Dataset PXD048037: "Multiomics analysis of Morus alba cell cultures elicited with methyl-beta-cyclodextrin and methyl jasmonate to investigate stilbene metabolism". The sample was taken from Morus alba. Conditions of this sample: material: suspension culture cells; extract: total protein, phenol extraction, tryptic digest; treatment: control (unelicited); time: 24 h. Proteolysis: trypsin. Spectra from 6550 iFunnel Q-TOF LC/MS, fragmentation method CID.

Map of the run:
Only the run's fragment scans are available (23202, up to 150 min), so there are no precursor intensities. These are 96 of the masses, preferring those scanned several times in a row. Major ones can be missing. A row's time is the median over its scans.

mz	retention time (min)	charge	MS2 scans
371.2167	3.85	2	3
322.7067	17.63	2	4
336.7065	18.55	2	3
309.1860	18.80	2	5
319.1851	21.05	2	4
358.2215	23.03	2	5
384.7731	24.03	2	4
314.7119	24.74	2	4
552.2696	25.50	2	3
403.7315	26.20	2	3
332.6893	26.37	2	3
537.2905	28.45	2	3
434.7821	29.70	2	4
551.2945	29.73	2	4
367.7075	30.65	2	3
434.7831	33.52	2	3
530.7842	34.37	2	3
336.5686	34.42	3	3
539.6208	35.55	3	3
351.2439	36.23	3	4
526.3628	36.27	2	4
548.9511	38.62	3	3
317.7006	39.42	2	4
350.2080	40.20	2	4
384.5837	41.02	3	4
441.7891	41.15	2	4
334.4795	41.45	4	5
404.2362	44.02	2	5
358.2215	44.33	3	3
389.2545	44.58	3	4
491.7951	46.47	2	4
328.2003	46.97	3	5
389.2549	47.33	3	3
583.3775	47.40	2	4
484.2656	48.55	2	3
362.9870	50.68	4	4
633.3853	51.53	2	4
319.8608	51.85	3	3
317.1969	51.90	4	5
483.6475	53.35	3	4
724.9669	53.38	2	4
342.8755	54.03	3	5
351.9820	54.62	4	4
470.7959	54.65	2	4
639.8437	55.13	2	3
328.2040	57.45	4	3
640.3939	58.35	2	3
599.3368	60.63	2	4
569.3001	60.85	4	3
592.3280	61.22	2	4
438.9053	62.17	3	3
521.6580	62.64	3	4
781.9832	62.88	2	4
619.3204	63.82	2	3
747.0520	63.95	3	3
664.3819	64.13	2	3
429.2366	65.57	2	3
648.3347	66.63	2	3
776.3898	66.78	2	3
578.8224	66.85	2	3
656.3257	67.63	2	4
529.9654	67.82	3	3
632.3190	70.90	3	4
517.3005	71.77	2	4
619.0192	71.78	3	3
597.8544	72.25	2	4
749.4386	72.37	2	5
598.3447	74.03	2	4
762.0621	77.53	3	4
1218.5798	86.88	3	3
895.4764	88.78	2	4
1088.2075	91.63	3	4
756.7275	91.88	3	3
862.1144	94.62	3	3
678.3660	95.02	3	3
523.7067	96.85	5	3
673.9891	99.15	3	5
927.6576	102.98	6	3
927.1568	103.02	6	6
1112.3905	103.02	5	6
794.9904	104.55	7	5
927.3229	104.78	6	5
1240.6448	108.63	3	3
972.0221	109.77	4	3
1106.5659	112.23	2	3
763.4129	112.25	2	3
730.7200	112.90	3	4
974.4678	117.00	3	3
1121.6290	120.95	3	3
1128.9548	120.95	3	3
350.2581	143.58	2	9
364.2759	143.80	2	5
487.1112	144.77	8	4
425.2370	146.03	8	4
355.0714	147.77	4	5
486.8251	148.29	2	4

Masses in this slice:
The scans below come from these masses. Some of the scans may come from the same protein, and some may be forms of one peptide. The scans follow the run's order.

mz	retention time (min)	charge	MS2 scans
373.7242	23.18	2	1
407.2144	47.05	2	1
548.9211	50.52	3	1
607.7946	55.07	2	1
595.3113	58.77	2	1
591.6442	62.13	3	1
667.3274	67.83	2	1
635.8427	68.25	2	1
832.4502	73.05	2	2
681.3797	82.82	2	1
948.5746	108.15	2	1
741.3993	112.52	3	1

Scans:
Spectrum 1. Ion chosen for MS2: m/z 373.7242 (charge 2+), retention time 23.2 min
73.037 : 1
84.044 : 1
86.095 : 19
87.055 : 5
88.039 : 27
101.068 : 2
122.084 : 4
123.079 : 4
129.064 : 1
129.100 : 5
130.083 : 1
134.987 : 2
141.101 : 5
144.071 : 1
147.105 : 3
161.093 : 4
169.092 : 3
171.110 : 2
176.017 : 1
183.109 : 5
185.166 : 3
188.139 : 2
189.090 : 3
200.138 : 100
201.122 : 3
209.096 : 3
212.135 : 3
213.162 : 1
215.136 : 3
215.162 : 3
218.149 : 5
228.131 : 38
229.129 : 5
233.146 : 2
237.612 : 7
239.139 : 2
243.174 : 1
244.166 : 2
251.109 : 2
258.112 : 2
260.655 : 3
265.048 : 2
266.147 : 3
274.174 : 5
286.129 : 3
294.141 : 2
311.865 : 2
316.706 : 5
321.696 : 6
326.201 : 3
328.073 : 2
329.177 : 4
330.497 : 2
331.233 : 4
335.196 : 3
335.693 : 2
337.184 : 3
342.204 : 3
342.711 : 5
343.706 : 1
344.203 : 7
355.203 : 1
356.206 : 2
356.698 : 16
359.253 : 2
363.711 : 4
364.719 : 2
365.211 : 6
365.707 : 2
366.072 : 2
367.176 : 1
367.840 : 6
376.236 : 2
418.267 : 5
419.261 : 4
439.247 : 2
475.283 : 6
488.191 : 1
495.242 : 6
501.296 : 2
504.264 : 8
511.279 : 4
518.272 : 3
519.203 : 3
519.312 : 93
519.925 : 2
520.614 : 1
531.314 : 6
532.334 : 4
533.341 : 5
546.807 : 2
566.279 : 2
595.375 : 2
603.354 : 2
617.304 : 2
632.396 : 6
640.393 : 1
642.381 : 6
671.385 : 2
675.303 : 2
Shortlist:
1) NITSLAK (highly likely, 95%)
Protein: Eukaryotic translation initiation factor 3 subunit I (L484_004610, W9SJS4, Morus notabilis)
Ion assignments: 218.149 y2 +AK; 331.233 y3 +L; 418.267 y4 +S; 519.312 y5 +T; 632.396 y6 +I; 316.706 y6^2; 228.131 b2 +NI; 329.177 b3 +T; 129.100 y1-H2O; 201.122 y2-NH3; 501.296 y5-H2O; 511.279 b5-H2O; 87.055 a1; 200.138 a2; 364.719 p-H2O^2; 365.211 p-NH3^2; 86.095 Imm-L/I

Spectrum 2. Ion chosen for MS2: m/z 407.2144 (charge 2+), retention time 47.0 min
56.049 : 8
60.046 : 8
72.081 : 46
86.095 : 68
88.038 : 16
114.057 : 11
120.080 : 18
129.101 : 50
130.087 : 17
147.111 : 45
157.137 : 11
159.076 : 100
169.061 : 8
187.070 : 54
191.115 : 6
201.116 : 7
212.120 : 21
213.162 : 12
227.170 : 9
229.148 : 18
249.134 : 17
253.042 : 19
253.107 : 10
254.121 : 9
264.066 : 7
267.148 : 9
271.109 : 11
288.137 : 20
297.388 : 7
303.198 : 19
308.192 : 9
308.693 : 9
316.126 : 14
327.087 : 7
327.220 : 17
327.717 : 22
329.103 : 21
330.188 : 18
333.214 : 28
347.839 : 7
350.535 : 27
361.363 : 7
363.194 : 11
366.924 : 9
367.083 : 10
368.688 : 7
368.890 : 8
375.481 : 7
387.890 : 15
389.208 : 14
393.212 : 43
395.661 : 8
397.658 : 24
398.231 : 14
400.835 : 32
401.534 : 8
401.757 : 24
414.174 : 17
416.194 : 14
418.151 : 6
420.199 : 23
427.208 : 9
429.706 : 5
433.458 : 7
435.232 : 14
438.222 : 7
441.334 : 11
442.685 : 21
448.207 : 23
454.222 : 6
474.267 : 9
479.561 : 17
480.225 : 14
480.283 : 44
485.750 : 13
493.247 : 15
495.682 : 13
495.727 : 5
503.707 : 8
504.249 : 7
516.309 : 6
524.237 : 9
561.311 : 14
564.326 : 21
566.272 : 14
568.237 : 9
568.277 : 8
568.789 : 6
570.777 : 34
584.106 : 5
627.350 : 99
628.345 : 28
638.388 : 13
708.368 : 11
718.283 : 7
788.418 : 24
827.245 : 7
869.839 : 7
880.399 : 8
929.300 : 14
Shortlist:
1) DAFFSVK (highly likely, 90%)
Protein: Delta(3,5)-Delta(2,4)-dienoyl-CoA isomerase (L484_017491, W9QLC1, Morus notabilis)
Ion assignments: 147.111 y1 +K; 333.214 y3 +SV; 480.283 y4 +F; 627.350 y5 +F; 187.070 b2 +DA; 568.237 b5 +FFS; 129.101 y1-H2O; 130.087 y1-NH3; 169.061 b2-H2O; 316.126 b3-H2O; 159.076 a2; 72.081 Imm-V; 88.038 Imm-D; 120.080 Imm-F

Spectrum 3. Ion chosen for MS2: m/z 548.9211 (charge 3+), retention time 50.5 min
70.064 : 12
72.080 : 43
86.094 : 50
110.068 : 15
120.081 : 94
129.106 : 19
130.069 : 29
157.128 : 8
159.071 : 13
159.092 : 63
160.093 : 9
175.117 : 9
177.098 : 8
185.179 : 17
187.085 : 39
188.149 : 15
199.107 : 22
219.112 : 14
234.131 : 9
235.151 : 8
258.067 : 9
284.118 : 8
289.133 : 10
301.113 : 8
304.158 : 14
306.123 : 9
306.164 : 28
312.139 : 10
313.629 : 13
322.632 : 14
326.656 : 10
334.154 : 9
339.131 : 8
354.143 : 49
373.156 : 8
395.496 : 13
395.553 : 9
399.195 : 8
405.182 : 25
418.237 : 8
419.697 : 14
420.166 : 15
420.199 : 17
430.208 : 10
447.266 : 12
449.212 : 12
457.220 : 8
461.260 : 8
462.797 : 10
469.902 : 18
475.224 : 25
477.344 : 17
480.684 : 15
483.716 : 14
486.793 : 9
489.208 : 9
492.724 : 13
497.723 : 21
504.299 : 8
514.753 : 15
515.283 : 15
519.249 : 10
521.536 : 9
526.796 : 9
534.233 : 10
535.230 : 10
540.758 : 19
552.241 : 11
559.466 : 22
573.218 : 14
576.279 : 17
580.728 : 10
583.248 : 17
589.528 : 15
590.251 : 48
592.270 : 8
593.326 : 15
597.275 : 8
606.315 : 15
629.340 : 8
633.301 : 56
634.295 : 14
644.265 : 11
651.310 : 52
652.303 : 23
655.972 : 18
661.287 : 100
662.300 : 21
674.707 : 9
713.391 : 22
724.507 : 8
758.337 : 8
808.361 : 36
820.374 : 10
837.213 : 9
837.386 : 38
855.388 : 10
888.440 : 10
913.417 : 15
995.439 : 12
Shortlist:
1) DHTPTVWFADNGER (almost certain, 99%)
Protein: Eukaryotic translation initiation factor 3 subunit I (L484_004610, W9SJS4, Morus notabilis)
Ion assignments: 175.117 y1 +R; 304.158 y2 +E; 475.224 y4 +NG; 590.251 y5 +D; 661.287 y6 +A; 808.361 y7 +F; 497.723 y8^2 +W; 354.143 b3 +DHT; 552.241 b5 +PT; 651.310 b6 +V; 837.386 b7 +W; 492.724 b8^2 +F; 457.220 y4-H2O; 573.218 y5-NH3; 644.265 y6-NH3; 322.632 y6-NH3^2; 489.208 y8-NH3^2; 534.233 b5-H2O; 633.301 b6-H2O; 519.249 b9-H2O^2; 662.300 b12-H2O^2; 199.107 int(TP); 219.112 int(FA); 301.113 int(ADN); 334.154 int(WF); 70.064 Imm-P; 72.080 Imm-V; 110.068 Imm-H; 120.081 Imm-F; 159.092 Imm-W; 160.093 Imm-W isotope

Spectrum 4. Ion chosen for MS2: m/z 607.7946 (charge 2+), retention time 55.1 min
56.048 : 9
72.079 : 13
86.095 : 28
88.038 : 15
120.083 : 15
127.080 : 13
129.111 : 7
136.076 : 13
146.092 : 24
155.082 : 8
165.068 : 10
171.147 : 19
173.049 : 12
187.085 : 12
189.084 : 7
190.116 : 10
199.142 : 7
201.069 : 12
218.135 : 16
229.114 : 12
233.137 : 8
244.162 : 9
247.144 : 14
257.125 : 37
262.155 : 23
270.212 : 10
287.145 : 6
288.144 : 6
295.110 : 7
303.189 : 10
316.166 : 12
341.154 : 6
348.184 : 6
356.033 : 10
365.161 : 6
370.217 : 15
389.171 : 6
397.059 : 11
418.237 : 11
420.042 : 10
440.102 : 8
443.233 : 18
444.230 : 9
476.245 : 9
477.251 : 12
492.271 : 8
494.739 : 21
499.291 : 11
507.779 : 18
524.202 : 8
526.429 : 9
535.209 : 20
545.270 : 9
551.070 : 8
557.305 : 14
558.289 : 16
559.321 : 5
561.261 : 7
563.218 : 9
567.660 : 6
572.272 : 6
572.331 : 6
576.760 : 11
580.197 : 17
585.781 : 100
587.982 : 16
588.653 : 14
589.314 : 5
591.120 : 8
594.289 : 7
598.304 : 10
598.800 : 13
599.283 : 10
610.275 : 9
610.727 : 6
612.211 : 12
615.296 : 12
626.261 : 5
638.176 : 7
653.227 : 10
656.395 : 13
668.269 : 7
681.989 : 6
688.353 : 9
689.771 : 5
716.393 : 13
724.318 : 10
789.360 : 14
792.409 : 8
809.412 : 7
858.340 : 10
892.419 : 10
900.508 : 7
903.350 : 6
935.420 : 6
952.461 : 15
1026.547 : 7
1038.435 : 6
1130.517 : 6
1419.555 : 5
Shortlist: no confident match

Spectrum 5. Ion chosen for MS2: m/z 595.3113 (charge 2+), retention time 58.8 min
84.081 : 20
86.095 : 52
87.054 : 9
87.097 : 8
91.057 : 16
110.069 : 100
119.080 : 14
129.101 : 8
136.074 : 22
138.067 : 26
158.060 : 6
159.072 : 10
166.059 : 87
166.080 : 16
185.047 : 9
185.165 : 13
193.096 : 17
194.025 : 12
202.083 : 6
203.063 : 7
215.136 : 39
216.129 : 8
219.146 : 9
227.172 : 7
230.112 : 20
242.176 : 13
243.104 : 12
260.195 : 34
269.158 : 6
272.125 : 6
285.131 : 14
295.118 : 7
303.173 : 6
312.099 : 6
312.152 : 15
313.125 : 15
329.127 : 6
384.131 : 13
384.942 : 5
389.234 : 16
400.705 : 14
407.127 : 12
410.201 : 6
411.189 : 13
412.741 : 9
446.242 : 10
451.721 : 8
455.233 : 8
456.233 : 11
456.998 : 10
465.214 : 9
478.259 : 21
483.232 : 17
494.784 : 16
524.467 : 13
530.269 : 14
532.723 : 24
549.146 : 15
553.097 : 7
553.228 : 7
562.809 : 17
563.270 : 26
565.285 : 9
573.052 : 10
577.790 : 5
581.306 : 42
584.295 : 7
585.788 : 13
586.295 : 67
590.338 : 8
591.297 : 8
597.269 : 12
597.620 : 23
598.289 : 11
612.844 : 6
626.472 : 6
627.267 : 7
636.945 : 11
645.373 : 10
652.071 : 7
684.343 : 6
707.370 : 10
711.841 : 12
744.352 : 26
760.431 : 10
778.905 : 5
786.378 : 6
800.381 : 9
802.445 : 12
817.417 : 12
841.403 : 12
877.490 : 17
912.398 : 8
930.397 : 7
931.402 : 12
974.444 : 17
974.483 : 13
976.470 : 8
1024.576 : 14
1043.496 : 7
Shortlist:
1) [Formyl]-HFGLTQSMLK (highly likely, 85%)
Protein: Cinnamyl alcohol dehydrogenase (CAD1, A0A679C7U4, Morus alba)
Ion assignments: 260.195 y2 +LK; 478.259 y4 +SM; 707.370 y6 +TQ; 877.490 y8 +GL; 166.059 b1 +[Formyl]-H; 313.125 b2 +F; 483.232 b4 +GL; 930.397 b8; 1043.496 b9 +L; 129.101 y1-H2O; 802.445 y7-H2O; 295.118 b2-H2O; 465.214 b4-H2O; 912.398 b8-H2O; 138.067 a1; 285.131 a2; 455.233 a4; 586.295 p-H2O^2; 84.081 Imm-K-NH3; 86.095 Imm-L/I; 110.069 Imm-H; 87.097 Imm-L/I isotope

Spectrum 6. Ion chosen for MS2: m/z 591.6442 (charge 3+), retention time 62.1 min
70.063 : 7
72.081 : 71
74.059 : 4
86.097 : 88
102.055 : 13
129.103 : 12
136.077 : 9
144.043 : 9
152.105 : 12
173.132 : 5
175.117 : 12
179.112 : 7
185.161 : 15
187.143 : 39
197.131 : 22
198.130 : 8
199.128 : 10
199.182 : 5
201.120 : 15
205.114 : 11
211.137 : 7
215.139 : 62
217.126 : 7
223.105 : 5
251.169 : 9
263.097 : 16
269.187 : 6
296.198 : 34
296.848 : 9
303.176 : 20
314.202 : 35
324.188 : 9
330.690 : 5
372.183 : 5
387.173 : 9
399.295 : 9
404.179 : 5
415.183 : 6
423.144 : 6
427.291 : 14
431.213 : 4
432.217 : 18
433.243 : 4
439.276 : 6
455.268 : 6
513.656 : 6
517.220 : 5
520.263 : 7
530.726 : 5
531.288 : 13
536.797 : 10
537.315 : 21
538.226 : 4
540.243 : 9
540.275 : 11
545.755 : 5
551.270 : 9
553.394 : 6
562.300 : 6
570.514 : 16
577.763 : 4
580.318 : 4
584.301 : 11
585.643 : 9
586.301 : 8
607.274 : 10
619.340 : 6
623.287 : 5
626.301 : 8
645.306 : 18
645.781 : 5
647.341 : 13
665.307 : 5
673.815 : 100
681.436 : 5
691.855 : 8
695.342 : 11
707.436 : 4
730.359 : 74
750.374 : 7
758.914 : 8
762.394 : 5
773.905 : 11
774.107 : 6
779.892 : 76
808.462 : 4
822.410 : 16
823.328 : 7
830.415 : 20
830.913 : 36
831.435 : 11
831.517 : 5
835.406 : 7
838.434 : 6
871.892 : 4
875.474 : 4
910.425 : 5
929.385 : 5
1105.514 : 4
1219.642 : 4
Shortlist: unassigned

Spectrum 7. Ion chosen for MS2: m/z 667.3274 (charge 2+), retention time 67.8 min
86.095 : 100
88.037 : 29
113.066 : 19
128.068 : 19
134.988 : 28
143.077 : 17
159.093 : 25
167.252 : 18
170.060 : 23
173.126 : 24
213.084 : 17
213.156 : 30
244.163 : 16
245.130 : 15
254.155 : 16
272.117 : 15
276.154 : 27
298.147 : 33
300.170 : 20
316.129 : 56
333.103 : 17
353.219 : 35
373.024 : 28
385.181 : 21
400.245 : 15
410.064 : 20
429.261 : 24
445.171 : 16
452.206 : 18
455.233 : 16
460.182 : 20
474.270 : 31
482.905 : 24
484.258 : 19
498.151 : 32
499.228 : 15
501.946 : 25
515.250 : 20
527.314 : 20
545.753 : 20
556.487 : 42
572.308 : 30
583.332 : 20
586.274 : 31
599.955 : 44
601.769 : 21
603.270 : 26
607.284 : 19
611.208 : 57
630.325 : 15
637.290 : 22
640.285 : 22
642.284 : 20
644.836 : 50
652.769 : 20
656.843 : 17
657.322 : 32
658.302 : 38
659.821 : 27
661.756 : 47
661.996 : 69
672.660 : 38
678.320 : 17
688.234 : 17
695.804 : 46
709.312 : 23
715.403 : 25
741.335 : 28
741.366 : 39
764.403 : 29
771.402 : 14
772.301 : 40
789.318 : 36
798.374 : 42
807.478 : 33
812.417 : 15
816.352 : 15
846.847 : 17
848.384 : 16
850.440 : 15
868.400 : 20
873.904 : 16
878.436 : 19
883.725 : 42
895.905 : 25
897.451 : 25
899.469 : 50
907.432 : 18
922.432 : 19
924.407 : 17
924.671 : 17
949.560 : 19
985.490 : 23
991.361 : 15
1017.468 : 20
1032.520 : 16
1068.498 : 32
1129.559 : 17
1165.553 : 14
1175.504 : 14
Shortlist: none found

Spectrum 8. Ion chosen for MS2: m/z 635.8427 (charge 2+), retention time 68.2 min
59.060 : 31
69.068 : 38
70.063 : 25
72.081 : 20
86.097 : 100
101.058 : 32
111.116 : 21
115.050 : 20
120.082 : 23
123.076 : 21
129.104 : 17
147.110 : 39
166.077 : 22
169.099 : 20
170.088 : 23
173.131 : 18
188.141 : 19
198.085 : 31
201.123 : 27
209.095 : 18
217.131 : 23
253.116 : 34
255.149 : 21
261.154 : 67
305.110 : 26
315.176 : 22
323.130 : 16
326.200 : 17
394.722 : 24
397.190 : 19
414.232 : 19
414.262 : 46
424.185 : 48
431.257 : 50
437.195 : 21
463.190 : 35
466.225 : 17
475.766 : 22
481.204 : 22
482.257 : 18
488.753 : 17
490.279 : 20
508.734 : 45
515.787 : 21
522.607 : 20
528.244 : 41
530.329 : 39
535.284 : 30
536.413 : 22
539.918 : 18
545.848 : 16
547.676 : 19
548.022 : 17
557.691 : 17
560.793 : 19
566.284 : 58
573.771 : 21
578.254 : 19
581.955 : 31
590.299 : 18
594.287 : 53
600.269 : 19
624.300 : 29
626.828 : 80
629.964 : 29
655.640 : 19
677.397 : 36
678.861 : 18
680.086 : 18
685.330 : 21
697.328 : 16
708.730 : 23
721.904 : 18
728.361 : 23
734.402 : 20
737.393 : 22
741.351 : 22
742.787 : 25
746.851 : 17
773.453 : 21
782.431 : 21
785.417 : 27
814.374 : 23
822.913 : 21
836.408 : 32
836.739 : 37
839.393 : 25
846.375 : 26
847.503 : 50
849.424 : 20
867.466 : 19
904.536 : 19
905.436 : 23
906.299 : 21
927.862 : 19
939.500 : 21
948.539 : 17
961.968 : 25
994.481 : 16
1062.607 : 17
Shortlist:
1) [Gln->pyro-Glu]-QPNTGLFVGLNK (almost certain, 99%)
Protein: 60S ribosomal protein L36 (L484_006513, W9SA24, Morus notabilis)
Ion assignments: 261.154 y2 +NK; 431.257 y4 +GL; 530.329 y5 +V; 677.397 y6 +F; 847.503 y8 +GL; 948.539 y9 +T; 1062.607 y10 +N; 209.095 b2 +[Gln->pyro-Glu]-QP; 323.130 b3 +N; 424.185 b4 +T; 481.204 b5 +G; 594.287 b6 +L; 741.351 b7 +F; 414.232 y4-NH3; 773.453 y7-NH3; 463.190 b5-H2O; 626.828 p-H2O^2; 70.063 Imm-P; 72.081 Imm-V; 86.097 Imm-L/I; 120.082 Imm-F

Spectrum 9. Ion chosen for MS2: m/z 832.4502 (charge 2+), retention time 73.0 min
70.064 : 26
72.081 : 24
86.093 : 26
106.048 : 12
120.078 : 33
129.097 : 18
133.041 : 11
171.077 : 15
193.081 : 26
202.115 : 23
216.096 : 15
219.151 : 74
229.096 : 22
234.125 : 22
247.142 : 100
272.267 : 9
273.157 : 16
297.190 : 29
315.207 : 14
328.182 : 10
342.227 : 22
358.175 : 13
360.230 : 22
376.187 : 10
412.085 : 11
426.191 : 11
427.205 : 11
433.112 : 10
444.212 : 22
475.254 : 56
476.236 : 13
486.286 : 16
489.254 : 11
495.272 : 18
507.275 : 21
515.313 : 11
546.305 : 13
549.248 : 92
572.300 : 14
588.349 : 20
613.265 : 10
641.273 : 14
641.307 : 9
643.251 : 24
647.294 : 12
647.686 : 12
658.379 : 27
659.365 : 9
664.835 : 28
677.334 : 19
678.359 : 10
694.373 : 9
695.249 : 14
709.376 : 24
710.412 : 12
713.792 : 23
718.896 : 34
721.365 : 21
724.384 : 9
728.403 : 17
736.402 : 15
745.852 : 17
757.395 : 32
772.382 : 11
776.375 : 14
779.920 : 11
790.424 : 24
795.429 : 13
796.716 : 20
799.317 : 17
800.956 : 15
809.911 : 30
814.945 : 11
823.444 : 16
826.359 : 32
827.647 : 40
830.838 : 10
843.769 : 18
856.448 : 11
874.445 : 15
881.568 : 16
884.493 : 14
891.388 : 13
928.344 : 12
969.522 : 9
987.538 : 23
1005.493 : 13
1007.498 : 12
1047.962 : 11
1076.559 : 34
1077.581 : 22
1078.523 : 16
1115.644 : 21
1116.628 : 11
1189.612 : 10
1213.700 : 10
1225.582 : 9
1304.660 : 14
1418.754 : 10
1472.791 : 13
Shortlist:
1) FVIDIANTLKPSTASS (almost certain, 99%)
Protein: mannitol dehydrogenase (L484_002334, W9R066, Morus notabilis)
Ion assignments: 106.048 y1 +S; 193.081 y2 +S; 549.248 y6; 677.334 y7 +K; 790.424 y8 +L; 1076.559 y11 +ANT; 1189.612 y12 +I; 1304.660 y13 +D; 709.376 y14^2 +I; 247.142 b2 +FV; 360.230 b3 +I; 475.254 b4 +D; 588.349 b5 +I; 659.365 b6 +A; 987.538 b9 +NTL; 1115.644 b10 +K; 736.402 b14^2; 779.920 b15^2 +S; 874.445 y9-NH3; 856.448 b8-H2O; 969.522 b9-H2O; 219.151 a2; 823.444 p-H2O^2; 328.182 int(VID); 70.064 Imm-P; 72.081 Imm-V; 86.093 Imm-L/I; 120.078 Imm-F

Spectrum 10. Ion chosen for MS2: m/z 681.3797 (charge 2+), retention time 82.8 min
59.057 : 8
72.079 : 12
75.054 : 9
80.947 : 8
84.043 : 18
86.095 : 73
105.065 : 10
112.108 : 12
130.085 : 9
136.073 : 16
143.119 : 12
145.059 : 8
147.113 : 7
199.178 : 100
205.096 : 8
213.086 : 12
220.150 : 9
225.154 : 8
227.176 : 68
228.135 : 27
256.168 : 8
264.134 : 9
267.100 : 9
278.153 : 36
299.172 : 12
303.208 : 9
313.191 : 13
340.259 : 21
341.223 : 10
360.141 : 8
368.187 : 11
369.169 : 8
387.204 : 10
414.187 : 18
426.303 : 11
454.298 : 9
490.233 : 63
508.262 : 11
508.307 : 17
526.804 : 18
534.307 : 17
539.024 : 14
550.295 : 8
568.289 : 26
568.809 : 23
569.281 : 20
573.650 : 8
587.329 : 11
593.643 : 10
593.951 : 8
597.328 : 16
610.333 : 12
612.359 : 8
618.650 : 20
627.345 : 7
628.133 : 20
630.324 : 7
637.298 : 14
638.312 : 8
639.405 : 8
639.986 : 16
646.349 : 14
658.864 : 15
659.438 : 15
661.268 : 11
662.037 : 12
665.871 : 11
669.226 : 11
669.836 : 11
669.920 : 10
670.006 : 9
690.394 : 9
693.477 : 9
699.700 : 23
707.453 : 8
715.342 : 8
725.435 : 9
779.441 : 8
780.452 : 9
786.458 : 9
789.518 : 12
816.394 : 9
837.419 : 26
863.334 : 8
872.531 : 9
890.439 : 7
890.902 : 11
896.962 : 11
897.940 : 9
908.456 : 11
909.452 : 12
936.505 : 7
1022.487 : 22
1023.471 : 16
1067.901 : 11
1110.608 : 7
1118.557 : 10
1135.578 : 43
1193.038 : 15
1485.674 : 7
Shortlist:
1) LILNASLFPDMK (almost certain, 99%)
Protein: Ran-specific GTPase-activating protein 2 (L484_019435, W9S4T9, Morus notabilis)
Ion assignments: 147.113 y1 +K; 278.153 y2 +M; 490.233 y4 +PD; 637.298 y5 +F; 837.419 y7 +SL; 908.456 y8 +A; 1022.487 y9 +N; 1135.578 y10 +L; 568.289 y10^2; 227.176 b2 +LI; 340.259 b3 +L; 454.298 b4 +N; 872.531 b8; 130.085 y1-NH3; 890.439 y8-H2O; 1118.557 y10-NH3; 508.307 b5-NH3; 707.453 b7-H2O; 199.178 a2; 299.172 int(LNA); 86.095 Imm-L/I; 909.452 y8 isotope

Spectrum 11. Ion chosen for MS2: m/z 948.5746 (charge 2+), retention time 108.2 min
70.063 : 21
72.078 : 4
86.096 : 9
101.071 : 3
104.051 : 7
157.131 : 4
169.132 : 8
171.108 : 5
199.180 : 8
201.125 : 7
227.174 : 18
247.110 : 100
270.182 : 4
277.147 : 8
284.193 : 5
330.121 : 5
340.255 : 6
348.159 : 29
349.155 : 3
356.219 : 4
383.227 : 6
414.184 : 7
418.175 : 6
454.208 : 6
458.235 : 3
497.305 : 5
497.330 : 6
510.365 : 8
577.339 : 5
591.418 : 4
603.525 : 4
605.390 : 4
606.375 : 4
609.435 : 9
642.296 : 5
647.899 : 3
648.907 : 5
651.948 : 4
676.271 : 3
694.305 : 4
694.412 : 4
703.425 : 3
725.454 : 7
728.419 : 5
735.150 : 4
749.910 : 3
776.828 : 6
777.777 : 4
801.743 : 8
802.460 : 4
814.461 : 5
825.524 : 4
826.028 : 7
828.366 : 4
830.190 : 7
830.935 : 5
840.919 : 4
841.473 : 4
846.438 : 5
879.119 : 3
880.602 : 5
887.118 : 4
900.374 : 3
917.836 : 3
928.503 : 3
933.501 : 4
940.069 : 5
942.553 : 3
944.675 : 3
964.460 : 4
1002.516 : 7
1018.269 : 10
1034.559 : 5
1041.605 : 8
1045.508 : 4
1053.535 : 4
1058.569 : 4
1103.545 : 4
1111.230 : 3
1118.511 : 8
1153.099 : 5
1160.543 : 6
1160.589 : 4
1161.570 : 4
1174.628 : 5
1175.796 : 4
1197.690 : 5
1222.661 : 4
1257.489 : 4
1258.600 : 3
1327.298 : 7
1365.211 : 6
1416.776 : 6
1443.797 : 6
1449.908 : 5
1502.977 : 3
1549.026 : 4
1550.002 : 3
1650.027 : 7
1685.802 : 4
Shortlist:
1) LILLGVINKPLQFVTPM (almost certain, 99%)
Protein: Cinnamyl alcohol dehydrogenase (CAD1, A0A679C7U4, Morus alba)
Ion assignments: 247.110 y2 +PM; 348.159 y3 +T; 1174.628 y10; 1443.797 y13 +GVI; 227.174 b2 +LI; 340.255 b3 +L; 510.365 b5 +LG; 609.435 b6 +V; 1449.908 b13; 725.454 b13^2; 1650.027 b15 +VT; 825.524 b15^2; 591.418 b6-H2O; 199.180 a2; 940.069 p-NH3^2; 270.182 int(LGV); 70.063 Imm-P; 72.078 Imm-V; 86.096 Imm-L/I; 101.071 Imm-Q; 104.051 Imm-M; 826.028 b15^2 isotope

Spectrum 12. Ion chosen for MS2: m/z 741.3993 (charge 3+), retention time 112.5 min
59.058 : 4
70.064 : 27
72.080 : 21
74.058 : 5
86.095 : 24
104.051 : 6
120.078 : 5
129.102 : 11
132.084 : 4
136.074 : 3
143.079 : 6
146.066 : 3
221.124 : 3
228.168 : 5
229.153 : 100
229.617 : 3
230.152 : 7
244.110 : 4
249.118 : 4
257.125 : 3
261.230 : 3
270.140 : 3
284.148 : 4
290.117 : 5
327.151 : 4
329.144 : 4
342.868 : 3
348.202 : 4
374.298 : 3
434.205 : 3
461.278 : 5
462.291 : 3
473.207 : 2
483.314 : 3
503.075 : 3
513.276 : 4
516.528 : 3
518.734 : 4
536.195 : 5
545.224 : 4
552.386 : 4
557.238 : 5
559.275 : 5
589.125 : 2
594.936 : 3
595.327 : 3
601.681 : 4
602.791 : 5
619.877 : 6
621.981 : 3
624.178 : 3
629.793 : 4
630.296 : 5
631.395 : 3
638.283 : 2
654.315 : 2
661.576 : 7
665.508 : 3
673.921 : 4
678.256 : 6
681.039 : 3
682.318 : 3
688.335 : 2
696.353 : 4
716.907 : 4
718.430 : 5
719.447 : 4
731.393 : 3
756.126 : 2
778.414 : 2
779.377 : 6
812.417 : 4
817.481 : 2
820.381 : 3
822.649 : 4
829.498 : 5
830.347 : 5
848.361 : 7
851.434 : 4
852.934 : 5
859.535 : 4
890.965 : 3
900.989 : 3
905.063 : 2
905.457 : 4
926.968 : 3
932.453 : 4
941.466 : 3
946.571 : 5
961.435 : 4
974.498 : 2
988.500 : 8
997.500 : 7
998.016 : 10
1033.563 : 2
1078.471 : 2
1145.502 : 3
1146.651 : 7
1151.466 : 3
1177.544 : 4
Shortlist:
1) AAMGTMDGIIDTVSAVHPLLPL (more likely than not, 65%)
Protein: mannitol dehydrogenase (L484_002334, W9R066, Morus notabilis), if the peptide is right
Ion assignments: 229.153 y2 +PL; 552.386 y5 +PLL; 859.535 y8 +AVH; 946.571 y9 +S; 143.079 b2 +AA; 678.256 b7; 848.361 b9 +GI; 961.435 b10 +I; 1177.544 b12 +DT; 997.500 b20^2; 545.224 b6-H2O; 830.347 b9-H2O; 988.500 b20-H2O^2; 290.117 int(MGT); 348.202 int(HPL); 70.064 Imm-P; 72.080 Imm-V; 86.095 Imm-L/I; 104.051 Imm-M

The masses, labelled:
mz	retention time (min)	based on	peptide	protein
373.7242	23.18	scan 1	NITSLAK	Eukaryotic translation initiation factor 3 subunit I (W9SJS4)
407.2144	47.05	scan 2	DAFFSVK	Delta(3,5)-Delta(2,4)-dienoyl-CoA isomerase (W9QLC1)
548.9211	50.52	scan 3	DHTPTVWFADNGER	Eukaryotic translation initiation factor 3 subunit I (W9SJS4)
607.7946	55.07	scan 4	unlabelled	-
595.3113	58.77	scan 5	[Formyl]-HFGLTQSMLK	CAD1
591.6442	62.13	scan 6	unlabelled	-
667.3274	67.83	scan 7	unlabelled	-
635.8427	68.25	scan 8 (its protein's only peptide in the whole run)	[Gln->pyro-Glu]-QPNTGLFVGLNK	60S ribosomal protein L36 (W9SA24) (rests on one peptide)
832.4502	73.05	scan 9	FVIDIANTLKPSTASS	mannitol dehydrogenase (W9R066)
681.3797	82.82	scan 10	LILNASLFPDMK	Ran-specific GTPase-activating protein 2 (W9S4T9)
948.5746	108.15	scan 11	LILLGVINKPLQFVTPM	CAD1
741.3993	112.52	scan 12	AAMGTMDGIIDTVSAVHPLLPL (uncertain)	mannitol dehydrogenase (W9R066), if the peptide is right

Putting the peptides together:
- Scans 1 and 3: 2 peptides of Eukaryotic translation initiation factor 3 subunit I (L484_004610, W9SJS4, Morus notabilis). These scans cover residues 134-147 and 296-302 of its 429 residues.
- Scans 5 and 11: 2 peptides of Cinnamyl alcohol dehydrogenase (CAD1, A0A679C7U4, Morus alba). These scans cover residues 174-183 and 271-287 of its 357 residues.